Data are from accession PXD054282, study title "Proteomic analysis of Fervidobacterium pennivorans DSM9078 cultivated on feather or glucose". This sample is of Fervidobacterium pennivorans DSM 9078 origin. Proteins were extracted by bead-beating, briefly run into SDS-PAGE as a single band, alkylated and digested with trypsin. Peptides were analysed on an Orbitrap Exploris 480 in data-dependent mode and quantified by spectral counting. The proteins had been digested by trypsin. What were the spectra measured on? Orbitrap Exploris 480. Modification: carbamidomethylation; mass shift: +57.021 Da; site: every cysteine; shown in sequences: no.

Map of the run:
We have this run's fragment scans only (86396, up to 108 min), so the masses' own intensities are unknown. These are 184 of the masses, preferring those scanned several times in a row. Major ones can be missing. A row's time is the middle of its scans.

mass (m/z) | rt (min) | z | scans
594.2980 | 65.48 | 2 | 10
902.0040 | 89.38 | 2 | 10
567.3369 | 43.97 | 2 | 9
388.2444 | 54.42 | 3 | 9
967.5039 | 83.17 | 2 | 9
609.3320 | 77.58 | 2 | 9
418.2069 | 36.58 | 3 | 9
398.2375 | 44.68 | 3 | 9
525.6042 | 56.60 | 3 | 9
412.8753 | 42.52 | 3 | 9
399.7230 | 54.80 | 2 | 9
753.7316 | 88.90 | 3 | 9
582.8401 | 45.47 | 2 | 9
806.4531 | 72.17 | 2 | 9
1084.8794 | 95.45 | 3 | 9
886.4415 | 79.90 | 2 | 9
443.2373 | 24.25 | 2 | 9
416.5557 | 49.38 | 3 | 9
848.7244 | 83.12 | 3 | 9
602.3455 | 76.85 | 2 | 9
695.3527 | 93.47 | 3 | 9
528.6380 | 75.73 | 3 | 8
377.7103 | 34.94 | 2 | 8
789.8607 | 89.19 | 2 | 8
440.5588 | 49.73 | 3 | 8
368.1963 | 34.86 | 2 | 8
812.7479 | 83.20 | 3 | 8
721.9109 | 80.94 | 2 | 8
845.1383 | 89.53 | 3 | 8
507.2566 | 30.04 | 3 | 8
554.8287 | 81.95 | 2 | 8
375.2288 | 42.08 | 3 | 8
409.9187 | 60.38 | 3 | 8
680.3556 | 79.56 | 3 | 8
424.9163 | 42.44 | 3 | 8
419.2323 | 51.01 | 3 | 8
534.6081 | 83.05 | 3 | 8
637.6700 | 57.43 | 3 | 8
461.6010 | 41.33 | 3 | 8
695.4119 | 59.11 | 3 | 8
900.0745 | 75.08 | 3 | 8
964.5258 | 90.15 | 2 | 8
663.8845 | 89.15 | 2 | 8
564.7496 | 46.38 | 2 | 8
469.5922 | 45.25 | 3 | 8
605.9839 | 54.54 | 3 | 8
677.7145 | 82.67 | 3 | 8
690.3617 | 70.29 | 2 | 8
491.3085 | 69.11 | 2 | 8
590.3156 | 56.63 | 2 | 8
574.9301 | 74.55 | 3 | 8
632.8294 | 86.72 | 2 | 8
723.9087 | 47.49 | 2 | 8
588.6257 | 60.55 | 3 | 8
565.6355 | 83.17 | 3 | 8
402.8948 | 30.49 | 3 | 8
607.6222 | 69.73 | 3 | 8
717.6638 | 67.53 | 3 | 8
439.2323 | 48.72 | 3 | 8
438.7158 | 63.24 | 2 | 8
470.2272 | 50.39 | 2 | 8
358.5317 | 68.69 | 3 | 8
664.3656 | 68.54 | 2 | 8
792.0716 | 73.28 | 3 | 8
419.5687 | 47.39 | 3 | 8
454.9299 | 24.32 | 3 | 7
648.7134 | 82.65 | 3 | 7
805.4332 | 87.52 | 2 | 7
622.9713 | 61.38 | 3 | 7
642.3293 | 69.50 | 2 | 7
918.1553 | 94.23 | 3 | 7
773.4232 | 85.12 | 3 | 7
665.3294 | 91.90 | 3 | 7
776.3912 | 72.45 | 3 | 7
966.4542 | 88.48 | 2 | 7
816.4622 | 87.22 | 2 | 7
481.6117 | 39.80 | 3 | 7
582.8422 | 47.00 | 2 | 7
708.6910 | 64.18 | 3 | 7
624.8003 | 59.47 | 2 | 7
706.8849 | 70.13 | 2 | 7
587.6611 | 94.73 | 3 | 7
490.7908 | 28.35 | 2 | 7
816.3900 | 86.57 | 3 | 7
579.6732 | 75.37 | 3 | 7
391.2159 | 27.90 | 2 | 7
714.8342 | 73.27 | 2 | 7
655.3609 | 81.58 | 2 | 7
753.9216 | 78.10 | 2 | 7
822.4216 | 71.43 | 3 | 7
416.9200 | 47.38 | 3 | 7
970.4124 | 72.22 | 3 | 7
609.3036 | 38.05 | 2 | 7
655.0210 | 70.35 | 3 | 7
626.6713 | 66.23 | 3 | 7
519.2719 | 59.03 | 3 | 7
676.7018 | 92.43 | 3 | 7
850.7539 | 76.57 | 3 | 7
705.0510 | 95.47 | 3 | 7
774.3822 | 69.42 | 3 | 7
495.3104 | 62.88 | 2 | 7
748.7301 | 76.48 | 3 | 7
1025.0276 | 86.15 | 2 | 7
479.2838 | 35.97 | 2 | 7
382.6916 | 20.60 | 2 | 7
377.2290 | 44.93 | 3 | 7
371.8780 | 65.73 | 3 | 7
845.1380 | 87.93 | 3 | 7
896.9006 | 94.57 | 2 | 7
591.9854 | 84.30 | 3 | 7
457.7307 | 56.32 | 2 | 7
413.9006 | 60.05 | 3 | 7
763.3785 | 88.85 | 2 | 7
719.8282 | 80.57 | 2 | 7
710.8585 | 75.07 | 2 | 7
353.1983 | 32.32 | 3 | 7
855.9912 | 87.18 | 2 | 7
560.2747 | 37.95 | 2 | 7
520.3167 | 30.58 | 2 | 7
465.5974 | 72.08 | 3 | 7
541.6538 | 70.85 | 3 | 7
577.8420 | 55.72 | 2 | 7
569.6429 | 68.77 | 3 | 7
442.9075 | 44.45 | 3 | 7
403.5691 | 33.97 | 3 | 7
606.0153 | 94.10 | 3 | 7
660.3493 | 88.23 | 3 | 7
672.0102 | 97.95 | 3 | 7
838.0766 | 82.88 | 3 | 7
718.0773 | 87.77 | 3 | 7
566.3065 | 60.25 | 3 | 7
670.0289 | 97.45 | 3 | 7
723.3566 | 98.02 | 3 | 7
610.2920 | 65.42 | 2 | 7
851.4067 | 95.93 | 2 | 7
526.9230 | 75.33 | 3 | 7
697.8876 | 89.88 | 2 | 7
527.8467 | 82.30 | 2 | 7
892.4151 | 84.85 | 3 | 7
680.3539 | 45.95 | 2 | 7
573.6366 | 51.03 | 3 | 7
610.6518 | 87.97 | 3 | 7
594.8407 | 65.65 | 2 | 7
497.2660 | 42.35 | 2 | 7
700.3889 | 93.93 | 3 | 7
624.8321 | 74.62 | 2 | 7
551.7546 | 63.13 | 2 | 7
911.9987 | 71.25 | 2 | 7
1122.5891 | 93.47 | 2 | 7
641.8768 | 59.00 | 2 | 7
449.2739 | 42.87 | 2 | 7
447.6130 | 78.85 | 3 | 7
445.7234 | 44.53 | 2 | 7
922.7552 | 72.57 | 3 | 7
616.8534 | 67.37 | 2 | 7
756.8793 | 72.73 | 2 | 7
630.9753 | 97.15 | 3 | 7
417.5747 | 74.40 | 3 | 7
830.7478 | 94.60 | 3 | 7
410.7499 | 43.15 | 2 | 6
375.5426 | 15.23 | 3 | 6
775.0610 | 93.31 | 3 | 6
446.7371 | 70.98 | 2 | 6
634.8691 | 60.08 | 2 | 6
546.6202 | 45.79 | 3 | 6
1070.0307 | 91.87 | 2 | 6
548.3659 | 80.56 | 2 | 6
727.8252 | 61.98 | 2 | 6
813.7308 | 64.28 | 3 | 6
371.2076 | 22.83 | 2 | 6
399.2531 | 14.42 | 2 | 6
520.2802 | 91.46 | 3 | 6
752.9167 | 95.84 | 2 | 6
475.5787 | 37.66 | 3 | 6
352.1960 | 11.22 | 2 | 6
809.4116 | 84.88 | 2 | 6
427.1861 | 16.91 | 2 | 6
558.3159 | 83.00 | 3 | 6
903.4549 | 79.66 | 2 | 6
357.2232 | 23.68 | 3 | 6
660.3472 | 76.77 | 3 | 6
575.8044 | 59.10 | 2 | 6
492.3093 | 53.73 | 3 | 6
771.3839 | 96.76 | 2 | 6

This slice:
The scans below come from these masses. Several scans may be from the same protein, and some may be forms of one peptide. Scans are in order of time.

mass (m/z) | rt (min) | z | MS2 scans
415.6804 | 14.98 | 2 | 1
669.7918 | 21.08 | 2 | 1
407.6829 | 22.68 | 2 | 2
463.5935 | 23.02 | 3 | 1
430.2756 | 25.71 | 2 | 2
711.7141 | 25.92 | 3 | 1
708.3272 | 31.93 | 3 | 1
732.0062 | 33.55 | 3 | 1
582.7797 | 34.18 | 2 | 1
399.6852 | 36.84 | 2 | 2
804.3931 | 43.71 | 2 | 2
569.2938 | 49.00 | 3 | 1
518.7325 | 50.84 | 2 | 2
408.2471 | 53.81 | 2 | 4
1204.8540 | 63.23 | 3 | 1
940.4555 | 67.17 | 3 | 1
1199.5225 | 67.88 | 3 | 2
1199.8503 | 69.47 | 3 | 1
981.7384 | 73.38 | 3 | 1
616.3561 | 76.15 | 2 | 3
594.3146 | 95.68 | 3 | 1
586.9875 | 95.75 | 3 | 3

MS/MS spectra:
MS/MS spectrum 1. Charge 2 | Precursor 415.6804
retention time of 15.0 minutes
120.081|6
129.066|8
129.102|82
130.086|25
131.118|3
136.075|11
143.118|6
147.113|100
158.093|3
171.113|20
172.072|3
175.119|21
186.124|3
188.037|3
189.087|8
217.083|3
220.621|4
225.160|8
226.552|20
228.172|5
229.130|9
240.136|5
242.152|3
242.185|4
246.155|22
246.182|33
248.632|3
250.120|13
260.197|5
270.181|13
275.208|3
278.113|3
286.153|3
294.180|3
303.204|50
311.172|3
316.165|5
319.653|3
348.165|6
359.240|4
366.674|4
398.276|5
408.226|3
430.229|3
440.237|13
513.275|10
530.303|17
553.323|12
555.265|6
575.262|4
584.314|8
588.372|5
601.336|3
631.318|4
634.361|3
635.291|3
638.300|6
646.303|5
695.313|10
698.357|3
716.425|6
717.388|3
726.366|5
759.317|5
Peak identities: y1+ +K at 147.113, y2+ +F at 294.180, y3+ +N at 408.226, y4+ +M(+15.99) at 555.265, y6+ +GM(+15.99) at 759.317, b2+ +AG at 129.066, y1-H2O+ at 129.102, y1-NH3+ at 130.086, y5-CH4SO+ at 638.300, immonium F at 120.081
Sequence: AGM(+15.99)M(+15.99)NFK (prob. 99%)
Source protein: Hydroxylamine reductase (hcp, H9UDV4)

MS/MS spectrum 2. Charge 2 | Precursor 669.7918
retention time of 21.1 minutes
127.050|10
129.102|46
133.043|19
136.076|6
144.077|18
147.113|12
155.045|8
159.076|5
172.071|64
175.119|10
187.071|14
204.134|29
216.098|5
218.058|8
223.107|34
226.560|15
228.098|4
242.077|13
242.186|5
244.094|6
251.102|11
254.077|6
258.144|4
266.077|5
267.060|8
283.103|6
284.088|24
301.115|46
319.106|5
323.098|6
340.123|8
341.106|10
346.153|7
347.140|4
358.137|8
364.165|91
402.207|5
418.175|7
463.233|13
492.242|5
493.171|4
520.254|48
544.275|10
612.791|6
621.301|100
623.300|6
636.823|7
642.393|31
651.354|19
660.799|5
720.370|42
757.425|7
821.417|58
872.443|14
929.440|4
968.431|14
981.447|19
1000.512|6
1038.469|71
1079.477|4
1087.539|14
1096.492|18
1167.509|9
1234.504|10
Peak identities: y1+ +K at 147.113, y2+ +G at 204.134, y3+ +C at 364.165, y4+ +V at 463.233, y5+ +G at 520.254, y6+ +T at 621.301, y7+ +V at 720.370, y8+ +T at 821.417, y9+ +C at 981.447, y10+ +G at 1038.469, y11+ +E at 1167.509, b2+ +NG at 172.071, b3+ +E at 301.115, b4+ +G at 358.137, y1-H2O+ at 129.102, y3-H2O+ at 346.153, y3-NH3+ at 347.140, y8-H2O++ at 402.207, b2-NH3+ at 155.045, b3-H2O+ at 283.103, b3-NH3+ at 284.088, b4-H2O+ at 340.123, b4-NH3+ at 341.106, a2+ at 144.077, TG internal at 159.076, GE internal at 187.071, GC internal at 218.058, GEG internal at 244.094, VTG internal at 258.144, GCT internal at 319.106, GCTV internal at 418.175, immonium C(cam) at 133.043
Sequence: NGEGCTVTGVCGK (prob. 99%)
Source protein: Hydroxylamine reductase (hcp, H9UDV4)

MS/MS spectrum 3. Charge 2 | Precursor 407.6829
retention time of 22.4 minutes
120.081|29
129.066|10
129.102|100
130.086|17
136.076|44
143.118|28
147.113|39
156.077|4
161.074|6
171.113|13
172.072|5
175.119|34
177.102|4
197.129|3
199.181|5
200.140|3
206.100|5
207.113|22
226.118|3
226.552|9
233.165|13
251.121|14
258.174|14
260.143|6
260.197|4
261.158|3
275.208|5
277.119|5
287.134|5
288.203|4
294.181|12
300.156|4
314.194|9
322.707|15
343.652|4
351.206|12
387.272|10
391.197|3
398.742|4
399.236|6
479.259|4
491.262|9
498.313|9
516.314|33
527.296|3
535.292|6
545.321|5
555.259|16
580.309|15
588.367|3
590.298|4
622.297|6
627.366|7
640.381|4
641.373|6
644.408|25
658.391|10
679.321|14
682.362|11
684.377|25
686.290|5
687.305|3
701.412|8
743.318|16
Compared with scan 1, the neutral mass is about 16.00 Da lighter. Shared peaks include scan 1's b2+, y1+, y2+ and y4+. Moved by the same mass: scan 1's y6+ to 743.318.
Peak identities: y1+ +K at 147.113, y2+ +F at 294.181, y4+ +M(+15.99)N at 555.259, y5+ +M at 686.290, y5++ at 343.652, y6+ +G at 743.318, b2+ +AG at 129.066, y1-H2O+ at 129.102, y1-NH3+ at 130.086, y3-NH3+ at 391.197, y4-CH4SO+ at 491.262, y5-CH4SO+ at 622.297, y6-CH4SO+ at 679.321, immonium F at 120.081
Sequence: AGMM(+15.99)NFK (prob. 98%)
Source protein: Hydroxylamine reductase (hcp, H9UDV4)

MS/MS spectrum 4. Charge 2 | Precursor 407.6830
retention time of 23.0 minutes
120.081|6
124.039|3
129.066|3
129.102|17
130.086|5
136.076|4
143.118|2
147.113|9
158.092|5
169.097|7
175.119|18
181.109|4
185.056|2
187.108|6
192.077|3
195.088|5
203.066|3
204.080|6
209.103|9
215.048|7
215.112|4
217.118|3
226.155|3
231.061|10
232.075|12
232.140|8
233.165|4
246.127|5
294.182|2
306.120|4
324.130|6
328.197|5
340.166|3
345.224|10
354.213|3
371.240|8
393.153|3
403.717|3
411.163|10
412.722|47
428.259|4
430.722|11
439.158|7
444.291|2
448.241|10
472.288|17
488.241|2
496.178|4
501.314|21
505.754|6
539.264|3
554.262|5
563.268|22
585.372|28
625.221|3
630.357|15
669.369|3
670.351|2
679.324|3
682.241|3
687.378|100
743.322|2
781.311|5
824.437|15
The same precursor as scan 3. A modification may sit on another residue here, which would move the fragments between the two sites. Shared peaks include scan 3's b2+, y1+, y2+ and y6+.
Peak identities: y1+ +K at 147.113, y2+ +F at 294.182, y4+ +MN at 539.264, y6+ +GM(+15.99) at 743.322, b2+ +AG at 129.066, y1-H2O+ at 129.102, y1-NH3+ at 130.086, y6-CH4SO+ at 679.324, immonium F at 120.081
Sequence: AGM(+15.99)MNFK (prob. 80%) / AGMM(+15.99)NFK (prob. 10%)
Same sequence; the site is what is uncertain.
Source protein: Hydroxylamine reductase (hcp, H9UDV4)

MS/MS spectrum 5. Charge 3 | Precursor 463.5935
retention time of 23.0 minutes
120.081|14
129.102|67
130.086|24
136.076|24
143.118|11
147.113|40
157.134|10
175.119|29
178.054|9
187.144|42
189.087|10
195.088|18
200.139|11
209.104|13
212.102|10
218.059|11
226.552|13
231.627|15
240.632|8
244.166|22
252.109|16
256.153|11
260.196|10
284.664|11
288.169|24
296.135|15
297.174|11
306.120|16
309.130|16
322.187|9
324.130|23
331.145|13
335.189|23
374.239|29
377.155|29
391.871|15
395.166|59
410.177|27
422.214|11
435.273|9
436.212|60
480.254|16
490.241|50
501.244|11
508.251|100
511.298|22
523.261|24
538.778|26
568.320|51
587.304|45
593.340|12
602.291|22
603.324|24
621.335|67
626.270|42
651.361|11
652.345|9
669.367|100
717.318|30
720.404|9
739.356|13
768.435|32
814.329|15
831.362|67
Peak identities: y1+ +K at 147.113, y2+ +L at 260.196, y3+ +N at 374.239, y4+ +H at 511.298, y4++ at 256.153, y5+ +G at 568.320, y5++ at 284.664, y6+ +T at 669.367, y6++ at 335.189, y7+ +V at 768.435, b3+ +EGH at 324.130, b4+ +A at 395.166, b5+ +I at 508.251, b6+ +I at 621.335, b7+ +V at 720.404, y1-H2O+ at 129.102, y1-NH3+ at 130.086, y6-H2O+ at 651.361, y6-NH3+ at 652.345, y11-NH3++ at 593.340, b3-H2O+ at 306.120, b4-H2O+ at 377.155, b5-H2O+ at 490.241, b6-H2O+ at 603.324, a3+ at 296.135, a5+ at 480.254, GH internal at 195.088, HA internal at 209.104, HN internal at 252.109, GHN internal at 309.130, HAI internal at 322.187, TGHN internal at 410.177, GHNL internal at 422.214, HAII internal at 435.273
Sequence: EGHAIIVTGHNLK (prob. 99%)
Source protein: Hydroxylamine reductase (hcp, H9UDV4)

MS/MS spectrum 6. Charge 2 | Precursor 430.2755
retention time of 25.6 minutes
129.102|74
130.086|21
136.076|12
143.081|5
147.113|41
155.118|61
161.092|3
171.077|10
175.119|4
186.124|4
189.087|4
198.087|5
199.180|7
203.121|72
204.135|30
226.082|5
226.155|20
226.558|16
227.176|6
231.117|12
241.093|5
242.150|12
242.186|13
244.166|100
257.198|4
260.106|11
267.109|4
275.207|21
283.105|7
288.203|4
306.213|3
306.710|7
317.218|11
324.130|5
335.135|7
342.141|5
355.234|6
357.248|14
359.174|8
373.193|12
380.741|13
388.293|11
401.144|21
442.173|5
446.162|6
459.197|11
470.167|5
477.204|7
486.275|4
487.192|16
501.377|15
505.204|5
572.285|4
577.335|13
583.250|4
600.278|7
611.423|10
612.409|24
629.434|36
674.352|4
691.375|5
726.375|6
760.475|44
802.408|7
Peak identities: y1+ +K at 147.113, y2+ +K at 275.207, y3+ +L at 388.293, y4+ +L at 501.377, y5+ +Q at 629.434, y6+ +M at 760.475, y6++ at 380.741, b2+ +VM at 231.117, b3+ +Q at 359.174, y1-H2O+ at 129.102, y1-NH3+ at 130.086, y2-H2O+ at 257.198, y5-NH3+ at 612.409, y5-NH3++ at 306.710, a2+ at 203.121, QLL internal at 355.234, MQL internal at 373.193, MQLL internal at 486.275
Sequence: VMQLLKK (prob. 99%)
Source protein: Hydroxylamine reductase (hcp, H9UDV4)

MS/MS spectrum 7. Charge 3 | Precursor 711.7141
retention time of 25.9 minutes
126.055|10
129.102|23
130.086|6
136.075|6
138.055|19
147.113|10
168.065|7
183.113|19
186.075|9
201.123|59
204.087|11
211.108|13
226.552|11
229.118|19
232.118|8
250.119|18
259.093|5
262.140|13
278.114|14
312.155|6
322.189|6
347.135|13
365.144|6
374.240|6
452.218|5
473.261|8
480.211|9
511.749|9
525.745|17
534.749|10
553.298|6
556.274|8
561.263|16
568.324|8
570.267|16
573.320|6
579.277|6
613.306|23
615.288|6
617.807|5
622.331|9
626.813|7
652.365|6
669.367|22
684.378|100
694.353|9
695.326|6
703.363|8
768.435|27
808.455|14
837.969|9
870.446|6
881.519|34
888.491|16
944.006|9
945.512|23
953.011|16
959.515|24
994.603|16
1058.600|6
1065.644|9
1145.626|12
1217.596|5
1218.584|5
Compared with scan 5, the neutral mass is about 744.36 Da heavier. Shared peaks include that scan's y1+, y3+, y5+, y6+ and y7+.
Peak identities: y1+ +K at 147.113, y3+ +NL at 374.240, y5+ +GH at 568.324, y6+ +T at 669.367, y7+ +V at 768.435, y8+ +I at 881.519, y9+ +I at 994.603, y10+ +A at 1065.644, y16++ at 837.969, y17++ +T at 888.491, y18++ +E at 953.011, b2+ +EV at 229.118, b10++ at 534.749, b11++ +A at 570.267, b12++ +I at 626.813, y1-H2O+ at 129.102, y1-NH3+ at 130.086, y18-H2O++ at 944.006, b2-H2O+ at 211.108, b10-H2O++ at 525.745, b11-H2O++ at 561.263, b12-H2O++ at 617.807, a2+ at 201.123, HAI internal at 322.189
Sequence: EVETGTKEGHAIIVTGHNLK (prob. 99%)
Source protein: Hydroxylamine reductase (hcp, H9UDV4)

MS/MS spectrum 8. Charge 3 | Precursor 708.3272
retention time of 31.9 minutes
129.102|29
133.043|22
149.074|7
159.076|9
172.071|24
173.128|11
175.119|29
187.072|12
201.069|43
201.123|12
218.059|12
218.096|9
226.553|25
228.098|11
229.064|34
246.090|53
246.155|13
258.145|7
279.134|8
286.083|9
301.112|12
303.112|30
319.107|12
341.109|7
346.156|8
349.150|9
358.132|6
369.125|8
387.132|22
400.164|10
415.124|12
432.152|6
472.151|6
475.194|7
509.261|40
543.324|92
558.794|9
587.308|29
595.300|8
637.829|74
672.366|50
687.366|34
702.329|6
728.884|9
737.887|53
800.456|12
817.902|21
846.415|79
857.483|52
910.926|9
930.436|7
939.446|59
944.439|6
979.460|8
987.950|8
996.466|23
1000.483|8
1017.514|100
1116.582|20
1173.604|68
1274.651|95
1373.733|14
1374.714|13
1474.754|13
Peak identities: y1+ +R at 175.119, y2+ +A at 246.155, y5+ +PTV at 543.324, y6+ +E at 672.366, y7+ +K at 800.456, y8+ +G at 857.483, y9+ +C at 1017.514, y9++ at 509.261, y10+ +V at 1116.582, y10++ at 558.794, y11+ +G at 1173.604, y11++ at 587.308, y12+ +T at 1274.651, y12++ at 637.829, y13++ +V at 687.366, y14+ +T at 1474.754, y14++ at 737.887, y15++ +C at 817.902, y16++ +G at 846.415, y17++ +E at 910.926, y18++ +G at 939.446, y19++ +N at 996.466, b2+ +MN at 246.090, b3+ +G at 303.112, b4+ +E at 432.152, y9-NH3+ at 1000.483, y14-H2O++ at 728.884, y18-H2O++ at 930.436, y19-NH3++ at 987.950, b2-NH3+ at 229.064, b3-NH3+ at 286.083, b4-NH3+ at 415.124, b5-NH3+ at 472.151, a2+ at 218.096, precursor-H2O+++ at 702.329, TG internal at 159.076, NG internal at 172.071, TV-CO internal at 173.128, GE internal at 187.072, TV internal at 201.123, GC internal at 218.059, KE internal at 258.145, NGE internal at 301.112, GCT internal at 319.107, CGK internal at 346.156, CGKE internal at 475.194, immonium C(cam) at 133.043
Sequence: MNGEGCTVTGVCGKEPTVAR (prob. 99%)
Source protein: Hydroxylamine reductase (hcp, H9UDV4)

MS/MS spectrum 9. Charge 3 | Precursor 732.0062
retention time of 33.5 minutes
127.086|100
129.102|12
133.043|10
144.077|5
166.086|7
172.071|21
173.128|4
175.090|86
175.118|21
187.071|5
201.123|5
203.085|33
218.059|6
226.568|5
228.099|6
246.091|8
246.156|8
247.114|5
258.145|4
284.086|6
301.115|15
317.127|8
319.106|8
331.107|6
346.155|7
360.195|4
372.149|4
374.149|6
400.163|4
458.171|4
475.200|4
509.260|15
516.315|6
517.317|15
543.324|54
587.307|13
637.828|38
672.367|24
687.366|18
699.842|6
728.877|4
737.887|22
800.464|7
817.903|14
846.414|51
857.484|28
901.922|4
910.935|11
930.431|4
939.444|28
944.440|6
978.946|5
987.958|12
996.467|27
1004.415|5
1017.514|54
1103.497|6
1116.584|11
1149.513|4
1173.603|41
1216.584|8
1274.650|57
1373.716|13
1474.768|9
Against scan 8, the neutral mass is about 71.04 Da heavier. The peaks in common include that scan's y13++, y14+, y14++, y15++, y16++, y17++, y18++ and y19++. Shifted by that mass: that scan's b2+ to 317.127 (b3+ here), b3+ to 374.149 (b4+ here).
Peak identities: y1+ +R at 175.118, y2+ +A at 246.156, y5+ +PTV at 543.324, y6+ +E at 672.367, y7+ +K at 800.464, y8+ +G at 857.484, y9+ +C at 1017.514, y9++ at 509.260, y10+ +V at 1116.584, y11+ +G at 1173.603, y11++ at 587.307, y12+ +T at 1274.650, y12++ at 637.828, y13+ +V at 1373.716, y13++ at 687.366, y14+ +T at 1474.768, y14++ at 737.887, y15++ +C at 817.903, y16++ +G at 846.414, y17++ +E at 910.935, y18++ +G at 939.444, y19++ +N at 996.467, b2+ +AM at 203.085, b3+ +N at 317.127, b4+ +G at 374.149, y14-H2O++ at 728.877, y17-H2O++ at 901.922, y19-NH3++ at 987.958, a2+ at 175.090, a4+ at 346.155, NG-CO internal at 144.077, NG internal at 172.071, TV-CO internal at 173.128, GE internal at 187.071, TV internal at 201.123, GC internal at 218.059, MN internal at 246.091, KE internal at 258.145, NGE internal at 301.115, GCT internal at 319.106, CGKE internal at 475.200, immonium C(cam) at 133.043
Sequence: AMNGEGCTVTGVCGKEPTVAR (prob. 99%)
Source protein: Hydroxylamine reductase (hcp, H9UDV4)

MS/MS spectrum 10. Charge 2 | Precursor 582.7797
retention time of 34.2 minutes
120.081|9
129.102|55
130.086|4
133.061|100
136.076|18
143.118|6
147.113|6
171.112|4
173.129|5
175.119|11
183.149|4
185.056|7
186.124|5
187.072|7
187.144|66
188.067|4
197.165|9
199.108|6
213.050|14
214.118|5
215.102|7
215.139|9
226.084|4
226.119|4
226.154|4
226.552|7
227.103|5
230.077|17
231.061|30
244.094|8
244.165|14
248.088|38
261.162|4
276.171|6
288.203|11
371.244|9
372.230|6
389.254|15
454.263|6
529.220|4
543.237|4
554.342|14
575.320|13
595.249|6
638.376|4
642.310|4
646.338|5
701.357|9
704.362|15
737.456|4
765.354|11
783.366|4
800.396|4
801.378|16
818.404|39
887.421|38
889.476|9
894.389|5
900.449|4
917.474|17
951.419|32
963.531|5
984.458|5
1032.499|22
Peak identities: y1+ +N at 133.061, y2+ +D at 248.088, b2+ +KF at 276.171, b3+ +L at 389.254, b5+ +GE at 575.320, b6+ +E at 704.362, b7+ +N at 818.404, b8+ +V at 917.474, b9+ +D at 1032.499, y2-H2O+ at 230.077, y2-NH3+ at 231.061, b3-H2O+ at 371.244, b3-NH3+ at 372.230, b7-H2O+ at 800.396, b7-NH3+ at 801.378, b8-NH3+ at 900.449, a8+ at 889.476, LG-CO internal at 143.118, LG internal at 171.112, NV-CO internal at 186.124, GE internal at 187.072, NV internal at 214.118, VD internal at 215.102, EN-H2O internal at 226.084, EN internal at 244.094, FL internal at 261.162, immonium F at 120.081
Sequence: KFLGEENVDN (prob. 99%)
Source protein: Iron only hydrogenase large subunit (Ferpe_0857, H9UBS8)

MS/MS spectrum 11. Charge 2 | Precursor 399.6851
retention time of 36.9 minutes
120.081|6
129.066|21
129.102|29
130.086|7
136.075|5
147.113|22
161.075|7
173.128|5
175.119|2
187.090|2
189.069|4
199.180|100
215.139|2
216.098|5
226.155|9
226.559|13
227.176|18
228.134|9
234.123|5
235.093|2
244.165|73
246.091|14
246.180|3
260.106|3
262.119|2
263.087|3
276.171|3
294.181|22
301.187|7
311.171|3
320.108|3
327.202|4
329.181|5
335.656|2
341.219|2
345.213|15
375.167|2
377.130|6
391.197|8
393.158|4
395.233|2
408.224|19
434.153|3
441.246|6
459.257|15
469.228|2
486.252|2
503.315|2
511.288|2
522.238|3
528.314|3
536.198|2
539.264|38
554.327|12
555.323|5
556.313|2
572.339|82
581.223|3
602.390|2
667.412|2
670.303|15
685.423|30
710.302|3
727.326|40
Compared with scan 3, this peptide measures about 16.00 Da lighter. The peaks in common include scan 3's b2+, y1+ and y2+. Shifted by that mass, divided by the ion's charge: scan 3's y4+ to 539.264, y5+ to 670.303, y5++ to 335.656, y6+ to 727.326.
Peak identities: y1+ +K at 147.113, y2+ +F at 294.181, y3+ +N at 408.224, y4+ +M at 539.264, y5+ +M at 670.303, y5++ at 335.656, y6+ +G at 727.326, b2+ +AG at 129.066, b3+ +M at 260.106, y1-H2O+ at 129.102, y1-NH3+ at 130.086, y2-H2O+ at 276.171, y3-NH3+ at 391.197, y4-NH3+ at 522.238, y6-NH3+ at 710.302, GMM internal at 320.108, MMN internal at 377.130, MNF internal at 393.158, GMMN internal at 434.153, immonium F at 120.081
Sequence: AGMMNFK (prob. 99%)
Source protein: Hydroxylamine reductase (hcp, H9UDV4)

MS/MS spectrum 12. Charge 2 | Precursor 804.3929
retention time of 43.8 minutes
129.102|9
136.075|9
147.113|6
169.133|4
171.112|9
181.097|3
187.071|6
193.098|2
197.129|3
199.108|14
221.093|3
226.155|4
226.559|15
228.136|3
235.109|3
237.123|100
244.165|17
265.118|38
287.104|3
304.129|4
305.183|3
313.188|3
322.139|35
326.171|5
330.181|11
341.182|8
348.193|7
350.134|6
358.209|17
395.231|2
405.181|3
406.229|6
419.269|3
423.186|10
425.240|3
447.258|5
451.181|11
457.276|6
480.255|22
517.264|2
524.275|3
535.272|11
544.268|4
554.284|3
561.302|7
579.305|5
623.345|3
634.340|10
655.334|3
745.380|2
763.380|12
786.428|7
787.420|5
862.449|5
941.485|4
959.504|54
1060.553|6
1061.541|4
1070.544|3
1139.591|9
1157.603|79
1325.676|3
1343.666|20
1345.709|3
Peak identities: y1+ +K at 147.113, y3+ +GT at 305.183, y4+ +T at 406.229, y5+ +E at 535.272, y6+ +V at 634.340, y7+ +E at 763.380, y8+ +V at 862.449, y9+ +P at 959.504, y9++ at 480.255, y10+ +T at 1060.553, y11+ +P at 1157.603, y11++ at 579.305, y13+ +GE at 1343.666, b2+ +TY at 265.118, b3+ +G at 322.139, b4+ +E at 451.181, y1-H2O+ at 129.102, y5-H2O+ at 517.264, y9-H2O+ at 941.485, y11-H2O+ at 1139.591, b3-H2O+ at 304.129, a2+ at 237.123, a4+ at 423.186, PV-CO internal at 169.133, PT-CO internal at 171.112, PT-H2O internal at 181.097, GE internal at 187.071, YG-CO internal at 193.098, PV internal at 197.129, PT internal at 199.108, YG internal at 221.093, PVE internal at 326.171, YGE internal at 350.134, PTPV internal at 395.231, PVEV internal at 425.240, PTPVE internal at 524.275, PVEVE internal at 554.284, immonium Y at 136.075
Sequence: TYGEPTPVEVETGTK (prob. 99%)
Source protein: Hydroxylamine reductase (hcp, H9UDV4)

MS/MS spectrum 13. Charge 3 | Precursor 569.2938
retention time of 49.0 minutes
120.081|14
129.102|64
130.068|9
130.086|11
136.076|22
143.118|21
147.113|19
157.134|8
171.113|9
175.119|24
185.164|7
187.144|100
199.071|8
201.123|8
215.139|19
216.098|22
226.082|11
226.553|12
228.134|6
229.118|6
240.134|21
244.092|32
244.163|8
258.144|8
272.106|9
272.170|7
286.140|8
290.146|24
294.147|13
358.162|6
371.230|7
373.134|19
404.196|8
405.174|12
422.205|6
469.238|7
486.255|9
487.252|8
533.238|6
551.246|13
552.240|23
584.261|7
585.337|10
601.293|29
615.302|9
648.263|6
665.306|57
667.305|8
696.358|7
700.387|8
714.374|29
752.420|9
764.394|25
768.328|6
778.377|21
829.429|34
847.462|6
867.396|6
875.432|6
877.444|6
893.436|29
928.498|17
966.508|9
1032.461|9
Peak identities: y1+ +K at 147.113, y2+ +M(+15.99) at 294.147, y3+ +Q at 422.205, y4+ +E at 551.246, y6+ +LN at 778.377, y7+ +V at 877.444, b2+ +TI at 215.139, b6+ at 700.387, b7+ +E at 829.429, b8+ +V at 928.498, y1-H2O+ at 129.102, y1-NH3+ at 130.086, y3-H2O+ at 404.196, y4-CH4SO+ at 487.252, y4-H2O+ at 533.238, y5-CH4SO+ at 601.293, y5-NH3+ at 648.263, y6-CH4SO+ at 714.374, a2+ at 187.144, IDE internal at 358.162, IEK internal at 371.230, EKID internal at 486.255
Sequence: TIEKIDEVLNEQM(+15.99)K (prob. 99%)
Source protein: Iron only hydrogenase large subunit (Ferpe_0857, H9UBS8)
Likely interfering peptide: NEEVLFDDR, charge 2, m/z 568.76; its peaks: y1+ at 175.119, b2+ at 244.092, y2+ at 290.146, b3+ at 373.134, y3+ at 405.174, y4+ at 552.240, y6+ at 764.394, y7+ at 893.436

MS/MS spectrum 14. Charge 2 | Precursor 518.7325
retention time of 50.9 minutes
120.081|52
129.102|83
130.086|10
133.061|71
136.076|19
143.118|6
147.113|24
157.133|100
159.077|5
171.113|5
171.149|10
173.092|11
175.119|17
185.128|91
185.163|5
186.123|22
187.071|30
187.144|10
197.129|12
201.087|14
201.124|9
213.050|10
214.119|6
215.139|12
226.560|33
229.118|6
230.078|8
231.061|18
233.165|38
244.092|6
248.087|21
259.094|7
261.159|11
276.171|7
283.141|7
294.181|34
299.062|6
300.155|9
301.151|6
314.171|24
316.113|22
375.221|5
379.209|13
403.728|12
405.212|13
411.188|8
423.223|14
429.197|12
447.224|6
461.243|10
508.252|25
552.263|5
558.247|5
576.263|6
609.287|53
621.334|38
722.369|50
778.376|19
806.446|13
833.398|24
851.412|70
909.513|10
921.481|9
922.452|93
Compared with scan 10, this peptide measures about 128.09 Da lighter. Shared peaks include scan 10's y1+ and y2+. Shifted by that mass: that scan's b3+ to 261.159 (b2+ here), b5+ to 447.224 (b4+ here), b6+ to 576.263 (b5+ here).
Peak identities: y1+ +N at 133.061, y2+ +D at 248.087, b2+ +FL at 261.159, b4+ +GE at 447.224, b5+ +E at 576.263, y2-H2O+ at 230.078, y2-NH3+ at 231.061, b5-H2O+ at 558.247, a2+ at 233.165, immonium F at 120.081
Sequence: FLGEENVDN (prob. 98%)
Source protein: Iron only hydrogenase large subunit (Ferpe_0857, H9UBS8)

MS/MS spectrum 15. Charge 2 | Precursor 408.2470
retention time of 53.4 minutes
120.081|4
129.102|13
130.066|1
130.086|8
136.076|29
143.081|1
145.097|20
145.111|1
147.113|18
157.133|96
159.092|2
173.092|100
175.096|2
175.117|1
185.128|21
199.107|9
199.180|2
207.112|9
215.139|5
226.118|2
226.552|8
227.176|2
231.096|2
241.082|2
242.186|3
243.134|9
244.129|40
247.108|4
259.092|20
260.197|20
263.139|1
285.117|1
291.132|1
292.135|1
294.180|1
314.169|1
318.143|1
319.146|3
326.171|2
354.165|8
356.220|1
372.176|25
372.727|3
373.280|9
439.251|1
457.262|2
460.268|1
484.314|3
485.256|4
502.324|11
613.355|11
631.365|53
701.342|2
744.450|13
Peak identities: y1+ +K at 147.113, y2+ +L at 260.197, y3+ +L at 373.280, y4+ +E at 502.324, y5+ +E at 631.365, y6+ +L at 744.450, y6++ at 372.727, b2+ +AL at 185.128, b3+ +E at 314.169, y1-H2O+ at 129.102, y1-NH3+ at 130.086, y2-H2O+ at 242.186, y4-H2O+ at 484.314, y5-H2O+ at 613.355, a2+ at 157.133, LL-CO internal at 199.180, LE-CO internal at 215.139, LL internal at 227.176, EE-CO internal at 231.096, EE-H2O internal at 241.082, LE internal at 243.134, EE internal at 259.092, LEE-H2O internal at 354.165, ELL internal at 356.220, LEE internal at 372.176
Sequence: ALEELLK (prob. 99%)
Source protein: Hydroxylamine reductase (hcp, H9UDV4)

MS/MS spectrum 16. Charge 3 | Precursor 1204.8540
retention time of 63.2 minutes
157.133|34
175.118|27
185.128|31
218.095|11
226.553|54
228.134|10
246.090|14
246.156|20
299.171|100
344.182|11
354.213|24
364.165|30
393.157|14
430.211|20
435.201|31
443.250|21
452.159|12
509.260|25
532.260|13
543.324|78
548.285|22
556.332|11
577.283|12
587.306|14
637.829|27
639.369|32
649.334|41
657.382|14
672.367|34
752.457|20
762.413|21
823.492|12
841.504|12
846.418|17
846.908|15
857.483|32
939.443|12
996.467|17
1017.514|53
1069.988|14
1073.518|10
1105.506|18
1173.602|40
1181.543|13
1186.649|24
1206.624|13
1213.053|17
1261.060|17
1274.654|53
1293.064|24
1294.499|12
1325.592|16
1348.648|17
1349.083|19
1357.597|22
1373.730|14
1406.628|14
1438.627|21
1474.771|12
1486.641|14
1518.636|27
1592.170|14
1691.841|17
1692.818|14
Compared with scan 9, the neutral mass is about 1418.54 Da heavier. Recurring here: scan 9's y11++, y12+, y12++, y13+, y14+, y16++, y18++ and y19++.
Peak identities: y1+ +R at 175.118, y2+ +A at 246.156, y5+ +PTV at 543.324, y6+ +E at 672.367, y8+ +GK at 857.483, y9+ +C at 1017.514, y9++ at 509.260, y11+ +GV at 1173.602, y11++ at 587.306, y12+ +T at 1274.654, y12++ at 637.829, y13+ +V at 1373.730, y14+ +T at 1474.771, y16++ +GC at 846.418, y18++ +GE at 939.443, y19++ +N at 996.467, y20++ +M(+15.99) at 1069.988, y21++ +A at 1105.506, y23++ +SQ at 1213.053, y24++ +C at 1293.064, y26++ +YQ at 1438.627, y27++ +C at 1518.636, y28++ +F at 1592.170, b2+ +AL at 185.128, b3+ +N at 299.171, b4+ +M at 430.211, b5+ +F at 577.283, y24-CH4SO++ at 1261.060, y26-CH4SO++ at 1406.628, y27-CH4SO++ at 1486.641, a2+ at 157.133, NM-CO internal at 218.095, LN internal at 228.134, NM internal at 246.090, NMF internal at 393.157, CYQ internal at 452.159
Sequence: ALNMFCYQCSQAM(+15.99)NGEGCTVTGVCGKEPTVAR (prob. 99%)
Source protein: Hydroxylamine reductase (hcp, H9UDV4)

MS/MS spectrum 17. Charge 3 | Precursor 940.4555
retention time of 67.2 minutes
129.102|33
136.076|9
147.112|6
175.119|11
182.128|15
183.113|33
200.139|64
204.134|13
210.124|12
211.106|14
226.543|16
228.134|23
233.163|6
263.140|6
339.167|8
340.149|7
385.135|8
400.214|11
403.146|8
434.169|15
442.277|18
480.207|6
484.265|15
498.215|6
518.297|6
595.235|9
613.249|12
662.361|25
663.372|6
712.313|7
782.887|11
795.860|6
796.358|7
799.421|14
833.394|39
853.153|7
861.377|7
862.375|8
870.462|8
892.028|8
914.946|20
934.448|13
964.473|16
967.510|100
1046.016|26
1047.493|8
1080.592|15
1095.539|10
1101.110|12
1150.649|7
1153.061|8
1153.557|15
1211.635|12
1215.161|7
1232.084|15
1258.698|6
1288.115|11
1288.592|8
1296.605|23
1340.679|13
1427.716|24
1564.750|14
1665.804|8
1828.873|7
Peak identities: y1+ +R at 175.119, y4+ +PGL at 442.277, y6+ +GY at 662.361, y7+ +H at 799.421, y7++ at 400.214, y8+ +A at 870.462, y9+ +P at 967.510, y9++ at 484.265, y10+ +L at 1080.592, y11+ +M at 1211.635, y12+ +E at 1340.679, y13+ +S at 1427.716, y14+ +H at 1564.750, y14++ at 782.887, y15+ +T at 1665.804, y16+ +Y at 1828.873, y16++ at 914.946, y17++ +V at 964.473, y18++ +Y at 1046.016, y19++ +V at 1095.539, y20++ +D at 1153.061, y22++ +GT at 1232.084, y23++ +E at 1296.605, b2+ +QV at 228.134, y23-NH3++ at 1288.115, b2-H2O+ at 210.124, b2-NH3+ at 211.106, b3-H2O+ at 339.167, b3-NH3+ at 340.149, b5-NH3+ at 498.215, b6-NH3+ at 613.249, b7-NH3+ at 712.313, b14-H2O++ at 795.860, b14-NH3++ at 796.358, b15-H2O++ at 861.377, a2+ at 200.139, precursor-H2O+++ at 934.448, VY internal at 263.140, EGTD internal at 403.146, immonium Y at 136.076, y20++ isotope at 1153.557
Sequence: QVEGTDVYVYTHSEMLPAHGYPGLR (prob. 99%)
Source protein: Hydroxylamine reductase (hcp, H9UDV4)

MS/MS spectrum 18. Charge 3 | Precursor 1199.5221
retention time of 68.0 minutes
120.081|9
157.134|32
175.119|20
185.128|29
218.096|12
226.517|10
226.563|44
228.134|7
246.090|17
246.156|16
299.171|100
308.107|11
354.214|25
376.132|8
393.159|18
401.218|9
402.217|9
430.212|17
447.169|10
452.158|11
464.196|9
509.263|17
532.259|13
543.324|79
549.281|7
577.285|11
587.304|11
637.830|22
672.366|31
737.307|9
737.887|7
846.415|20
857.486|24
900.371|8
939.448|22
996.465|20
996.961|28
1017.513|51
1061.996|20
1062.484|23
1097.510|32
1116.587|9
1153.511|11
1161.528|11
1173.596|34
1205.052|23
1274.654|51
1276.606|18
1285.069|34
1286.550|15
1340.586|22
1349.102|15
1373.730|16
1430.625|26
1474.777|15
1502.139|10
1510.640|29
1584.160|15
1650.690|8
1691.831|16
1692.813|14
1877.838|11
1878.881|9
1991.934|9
Compared with scan 16, the neutral mass is about 16.00 Da lighter. The peaks in common include scan 16's y11++, y12+, y12++, y13+, y14+, y16++, y18++ and y19++. Shifted by that mass, divided by the ion's charge: that scan's y20++ to 1061.996, y21++ to 1097.510, y23++ to 1205.052, y24++ to 1285.069, y26++ to 1430.625.
Peak identities: y1+ +R at 175.119, y2+ +A at 246.156, y5+ +PTV at 543.324, y6+ +E at 672.366, y8+ +GK at 857.486, y9+ +C at 1017.513, y9++ at 509.263, y10+ +V at 1116.587, y11+ +G at 1173.596, y11++ at 587.304, y12+ +T at 1274.654, y12++ at 637.830, y13+ +V at 1373.730, y14+ +T at 1474.777, y14++ at 737.887, y16+ +GC at 1691.831, y16++ at 846.415, y18++ +GE at 939.448, y19+ +N at 1991.934, y19++ at 996.465, y20++ +M at 1061.996, y21++ +A at 1097.510, y22++ +Q at 1161.528, y23++ +S at 1205.052, y24++ +C at 1285.069, y25++ +Q at 1349.102, y26++ +Y at 1430.625, y27++ +C at 1510.640, y28++ +F at 1584.160, b2+ +AL at 185.128, b3+ +N at 299.171, b4+ +M at 430.212, b5+ +F at 577.285, b6+ +C at 737.307, b7+ +Y at 900.371, y25-NH3++ at 1340.586, y27-NH3++ at 1502.139, a2+ at 157.134, a4+ at 402.217, NM-CO internal at 218.096, LN internal at 228.134, NM internal at 246.090, FC internal at 308.107, QCS internal at 376.132, NMF internal at 393.159, CSQA internal at 447.169, CYQ internal at 452.158, immonium F at 120.081, y19++ isotope at 996.961
Sequence: ALNMFCYQCSQAMNGEGCTVTGVCGKEPTVAR (prob. 99%)
Source protein: Hydroxylamine reductase (hcp, H9UDV4)

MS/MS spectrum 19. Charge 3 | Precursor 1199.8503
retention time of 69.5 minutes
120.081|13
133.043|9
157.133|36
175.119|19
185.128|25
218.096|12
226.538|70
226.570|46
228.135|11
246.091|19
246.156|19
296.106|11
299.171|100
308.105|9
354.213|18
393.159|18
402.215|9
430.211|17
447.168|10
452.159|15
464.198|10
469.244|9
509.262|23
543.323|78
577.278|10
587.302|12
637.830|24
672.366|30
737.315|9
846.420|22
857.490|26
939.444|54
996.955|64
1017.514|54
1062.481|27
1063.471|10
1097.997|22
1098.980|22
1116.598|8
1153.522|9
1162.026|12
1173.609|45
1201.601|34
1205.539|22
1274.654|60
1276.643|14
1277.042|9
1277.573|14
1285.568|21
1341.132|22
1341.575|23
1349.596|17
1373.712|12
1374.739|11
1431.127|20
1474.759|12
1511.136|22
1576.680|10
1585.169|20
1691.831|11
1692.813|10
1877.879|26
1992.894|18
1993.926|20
Compared with scan 18, this peptide measures about 0.98 Da heavier. Recurring here: that scan's y11++, y12+, y12++, y13+, y14+, y16+, y16++ and y18++. Shifted by that mass, divided by the ion's charge: scan 18's y19+ to 1992.894, y19++ to 996.955, y20++ to 1062.481, y21++ to 1097.997, y22++ to 1162.026.
Peak identities: y1+ +R at 175.119, y2+ +A at 246.156, y5+ +PTV at 543.323, y6+ +E at 672.366, y8+ +GK at 857.490, y9+ +C at 1017.514, y9++ at 509.262, y10+ +V at 1116.598, y11+ +G at 1173.609, y11++ at 587.302, y12+ +T at 1274.654, y12++ at 637.830, y13+ +V at 1373.712, y14+ +T at 1474.759, y16+ +GC at 1691.831, y16++ at 846.420, y18+ +GE at 1877.879, y18++ at 939.444, y19+ +N(+0.98) at 1992.894, y19++ at 996.955, y20++ +M at 1062.481, y21++ +A at 1097.997, y22++ +Q at 1162.026, y23++ +S at 1205.539, y24++ +C at 1285.568, y25++ +Q at 1349.596, y26++ +Y at 1431.127, y27++ +C at 1511.136, b2+ +AL at 185.128, b3+ +N at 299.171, b4+ +M at 430.211, b5+ +F at 577.278, b6+ +C at 737.315, y22-NH3++ at 1153.522, y24-NH3++ at 1277.042, a2+ at 157.133, a4+ at 402.215, NM-CO internal at 218.096, LN internal at 228.135, NM internal at 246.091, FC internal at 308.105, NMF internal at 393.159, CSQA internal at 447.168, CYQ internal at 452.159, immonium F at 120.081, immonium C(cam) at 133.043
Sequence: ALNMFCYQCSQAMN(+0.98)GEGCTVTGVCGKEPTVAR (prob. 99%)
Source protein: Hydroxylamine reductase (hcp, H9UDV4)

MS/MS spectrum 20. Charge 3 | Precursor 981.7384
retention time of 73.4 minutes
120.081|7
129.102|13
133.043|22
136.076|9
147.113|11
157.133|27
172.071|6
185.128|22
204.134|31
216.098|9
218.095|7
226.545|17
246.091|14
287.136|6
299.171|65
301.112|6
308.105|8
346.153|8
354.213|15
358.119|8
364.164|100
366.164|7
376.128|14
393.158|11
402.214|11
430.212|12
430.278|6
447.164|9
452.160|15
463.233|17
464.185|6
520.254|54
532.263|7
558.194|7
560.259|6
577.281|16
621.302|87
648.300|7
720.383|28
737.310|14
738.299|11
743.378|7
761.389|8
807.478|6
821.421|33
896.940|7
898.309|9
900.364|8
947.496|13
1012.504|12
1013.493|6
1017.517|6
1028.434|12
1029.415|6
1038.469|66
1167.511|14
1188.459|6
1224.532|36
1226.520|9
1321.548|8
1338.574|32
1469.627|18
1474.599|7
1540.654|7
Relative to scan 18, the neutral mass is about 653.35 Da lighter. Shared peaks include scan 18's b2+, b3+, b4+, b5+ and b6+. Shifted by that mass: that scan's y8+ to 204.134 (y2+ here), y9+ to 364.164 (y3+ here), y10+ to 463.233 (y4+ here), y11+ to 520.254 (y5+ here), y12+ to 621.302 (y6+ here).
Peak identities: y1+ +K at 147.113, y2+ +G at 204.134, y3+ +C at 364.164, y4+ +V at 463.233, y5+ +G at 520.254, y6+ +T at 621.302, y8+ +TV at 821.421, y10+ +GC at 1038.469, y11+ +E at 1167.511, y12+ +G at 1224.532, y13+ +N at 1338.574, y14+ +M at 1469.627, y15+ +A at 1540.654, b2+ +AL at 185.128, b3+ +N at 299.171, b4+ +M at 430.212, b5+ +F at 577.281, b6+ +C at 737.310, b8+ +YQ at 1028.434, b9+ +C at 1188.459, b12+ +SQA at 1474.599, y1-H2O+ at 129.102, y3-H2O+ at 346.153, y13-NH3+ at 1321.548, a2+ at 157.133, a4+ at 402.214, NG internal at 172.071, SQ internal at 216.098, NM-CO internal at 218.095, NM internal at 246.091, SQA internal at 287.136, NGE internal at 301.112, FC internal at 308.105, QCS-H2O internal at 358.119, QCS internal at 376.128, NMF internal at 393.158, CSQA internal at 447.164, CYQ internal at 452.160, immonium F at 120.081, immonium C(cam) at 133.043, immonium Y at 136.076
Sequence: ALNMFCYQCSQAMNGEGCTVTGVCGK (prob. 99%)
Source protein: Hydroxylamine reductase (hcp, H9UDV4)

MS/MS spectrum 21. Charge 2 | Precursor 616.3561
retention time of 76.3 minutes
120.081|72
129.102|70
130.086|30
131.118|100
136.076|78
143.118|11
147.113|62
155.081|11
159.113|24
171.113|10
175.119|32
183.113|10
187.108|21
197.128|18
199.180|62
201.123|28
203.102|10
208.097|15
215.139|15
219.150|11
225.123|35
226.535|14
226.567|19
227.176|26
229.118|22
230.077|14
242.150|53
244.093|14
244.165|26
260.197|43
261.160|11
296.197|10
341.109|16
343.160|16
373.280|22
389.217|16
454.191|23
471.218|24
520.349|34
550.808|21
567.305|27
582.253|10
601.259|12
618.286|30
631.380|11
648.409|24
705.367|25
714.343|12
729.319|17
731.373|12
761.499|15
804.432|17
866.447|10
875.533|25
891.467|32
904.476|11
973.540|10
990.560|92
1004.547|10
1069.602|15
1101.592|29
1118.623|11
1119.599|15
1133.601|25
Peak identities: y1+ +K at 147.113, y2+ +L at 260.197, y3+ +I at 373.280, y4+ +F at 520.349, y5+ +Q at 648.409, y7+ +NL at 875.533, y8+ +D at 990.560, y9+ +Q at 1118.623, b2+ +LQ at 242.150, b4+ +DN at 471.218, y1-H2O+ at 129.102, y1-NH3+ at 130.086, y5-NH3+ at 631.380, y8-NH3+ at 973.540, y9-NH3+ at 1101.592, y9-H2O++ at 550.808, b2-NH3+ at 225.123, b4-NH3+ at 454.191, DNL internal at 343.160, LQF internal at 389.217, immonium F at 120.081
Sequence: LQDNLQFILK (prob. 99%)
Source protein: Hydroxylamine reductase (hcp, H9UDV4)

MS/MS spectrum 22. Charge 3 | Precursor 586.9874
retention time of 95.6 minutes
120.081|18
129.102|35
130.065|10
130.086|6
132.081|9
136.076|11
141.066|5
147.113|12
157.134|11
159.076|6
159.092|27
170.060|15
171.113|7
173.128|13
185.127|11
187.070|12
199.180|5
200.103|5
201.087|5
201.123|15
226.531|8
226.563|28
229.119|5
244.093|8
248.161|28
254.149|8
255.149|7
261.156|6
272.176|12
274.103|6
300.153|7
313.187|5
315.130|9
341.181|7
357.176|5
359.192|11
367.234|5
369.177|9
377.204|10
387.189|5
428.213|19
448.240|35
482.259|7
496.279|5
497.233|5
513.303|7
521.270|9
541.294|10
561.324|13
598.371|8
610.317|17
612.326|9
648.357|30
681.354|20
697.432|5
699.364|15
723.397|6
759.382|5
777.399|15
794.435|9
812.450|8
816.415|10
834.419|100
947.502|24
Peak identities: y1+ +K at 147.113, y2+ +T at 248.161, y3+ +E at 377.204, y4+ +A at 448.240, y5+ +I at 561.324, y6+ +S at 648.357, y7+ +E at 777.399, y8+ +G at 834.419, y9+ +L at 947.502, b2+ +LA at 185.127, b3+ +Q at 313.187, b4+ +D at 428.213, b5+ +I at 541.294, b6+ +A at 612.326, b7+ +S at 699.364, b8+ +L at 812.450, y1-H2O+ at 129.102, y1-NH3+ at 130.086, y3-H2O+ at 359.192, y7-H2O+ at 759.382, y8-H2O+ at 816.415, b7-H2O+ at 681.354, b8-H2O+ at 794.435, a2+ at 157.134, a5+ at 513.303, AS-H2O internal at 141.066, AS internal at 159.076, LG internal at 171.113, SL-CO internal at 173.128, GE internal at 187.070, AQ internal at 200.103, AE internal at 201.087, SL internal at 201.123, DI internal at 229.119, QD internal at 244.093, GES internal at 274.103, DIA internal at 300.153, AQD internal at 315.130, QDI internal at 357.176, DIAS internal at 387.189
Sequence: LAQDIASLLGESIAETK (prob. 99%)
Source protein: Iron only hydrogenase large subunit (Ferpe_0857, H9UBS8)

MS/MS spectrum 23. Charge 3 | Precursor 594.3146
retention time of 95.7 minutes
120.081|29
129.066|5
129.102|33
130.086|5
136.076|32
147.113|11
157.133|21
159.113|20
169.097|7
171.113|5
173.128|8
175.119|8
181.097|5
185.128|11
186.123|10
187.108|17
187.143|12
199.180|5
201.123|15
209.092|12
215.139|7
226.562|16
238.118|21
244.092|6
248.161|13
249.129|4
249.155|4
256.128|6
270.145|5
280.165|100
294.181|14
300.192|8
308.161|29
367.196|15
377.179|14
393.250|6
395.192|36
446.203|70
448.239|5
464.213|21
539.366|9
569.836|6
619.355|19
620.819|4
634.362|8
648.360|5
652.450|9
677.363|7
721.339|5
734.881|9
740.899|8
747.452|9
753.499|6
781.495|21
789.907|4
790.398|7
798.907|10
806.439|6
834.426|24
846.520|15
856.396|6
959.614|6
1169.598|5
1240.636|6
Relative to scan 22, the neutral mass is about 21.98 Da heavier. Recurring here: scan 22's b2+, y1+, y2+, y4+ and y6+. Shifted by that mass: scan 22's y8+ to 856.396.
Peak identities: y1+ +K at 147.113, y2+ +T at 248.161, y4+ +AE at 448.239, y6+ +SI at 648.360, y8+ +GE(+21.98) at 856.396, y11+ +SLL at 1169.598, y12+ +A at 1240.636, y12++ at 620.819, y13++ +I at 677.363, y14++ +D at 734.881, y15++ +Q at 798.907, y16++ +A at 834.426, b2+ +LA at 185.128, y1-H2O+ at 129.102, y1-NH3+ at 130.086, y15-H2O++ at 789.907, y15-NH3++ at 790.398, a2+ at 157.133
Sequence: LAQDIASLLGESIAETK + a sodium ion in place of a proton (+21.982 Da) (site open) (prob. 90%)
Source protein: Iron only hydrogenase large subunit (Ferpe_0857, H9UBS8)

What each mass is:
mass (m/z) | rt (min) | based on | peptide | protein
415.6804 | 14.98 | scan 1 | AGM(+15.99)M(+15.99)NFK | hcp
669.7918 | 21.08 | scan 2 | NGEGCTVTGVCGK | hcp
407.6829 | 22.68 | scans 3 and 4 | AGMM(+15.99)NFK | hcp
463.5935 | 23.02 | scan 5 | EGHAIIVTGHNLK | hcp
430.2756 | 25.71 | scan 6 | VMQLLKK | hcp
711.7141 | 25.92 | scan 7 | EVETGTKEGHAIIVTGHNLK | hcp
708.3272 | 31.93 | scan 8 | MNGEGCTVTGVCGKEPTVAR | hcp
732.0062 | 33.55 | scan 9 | AMNGEGCTVTGVCGKEPTVAR | hcp
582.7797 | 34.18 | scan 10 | KFLGEENVDN | Iron only hydrogenase large subunit (H9UBS8)
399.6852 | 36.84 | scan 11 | AGMMNFK | hcp
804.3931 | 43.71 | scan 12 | TYGEPTPVEVETGTK | hcp
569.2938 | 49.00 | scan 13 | TIEKIDEVLNEQM(+15.99)K | Iron only hydrogenase large subunit (H9UBS8)
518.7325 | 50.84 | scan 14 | FLGEENVDN | Iron only hydrogenase large subunit (H9UBS8)
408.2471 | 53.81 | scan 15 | ALEELLK | hcp
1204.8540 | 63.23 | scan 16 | ALNMFCYQCSQAM(+15.99)NGEGCTVTGVCGKEPTVAR | hcp
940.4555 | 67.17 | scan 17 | QVEGTDVYVYTHSEMLPAHGYPGLR | hcp
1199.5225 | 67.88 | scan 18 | ALNMFCYQCSQAMNGEGCTVTGVCGKEPTVAR | hcp
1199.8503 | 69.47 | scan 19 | ALNMFCYQCSQAMN(+0.98)GEGCTVTGVCGKEPTVAR | hcp
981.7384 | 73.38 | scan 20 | ALNMFCYQCSQAMNGEGCTVTGVCGK | hcp
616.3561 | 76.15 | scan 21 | LQDNLQFILK | hcp
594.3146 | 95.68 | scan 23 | LAQDIASLLGESIAETK with a sodium ion in place of a proton (+21.982 Da); the site is not settled | Iron only hydrogenase large subunit (H9UBS8)
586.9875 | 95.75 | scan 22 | LAQDIASLLGESIAETK | Iron only hydrogenase large subunit (H9UBS8)

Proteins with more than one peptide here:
- Scans 1, 2, 3, 4, 5, 6, 7, 8, 9, 11, 12, 15, 16, 17, 18, 19, 20 and 21: 13 peptides of Hydroxylamine reductase (hcp, H9UDV4). These scans cover residues 2-43, 91-104 and 109-168 of its 433 residues.
- Scans 10, 13, 14, 22 and 23: 4 peptides of Iron only hydrogenase large subunit (Ferpe_0857, H9UBS8). These scans cover residues 527-557 and 565-574 of its 574 residues.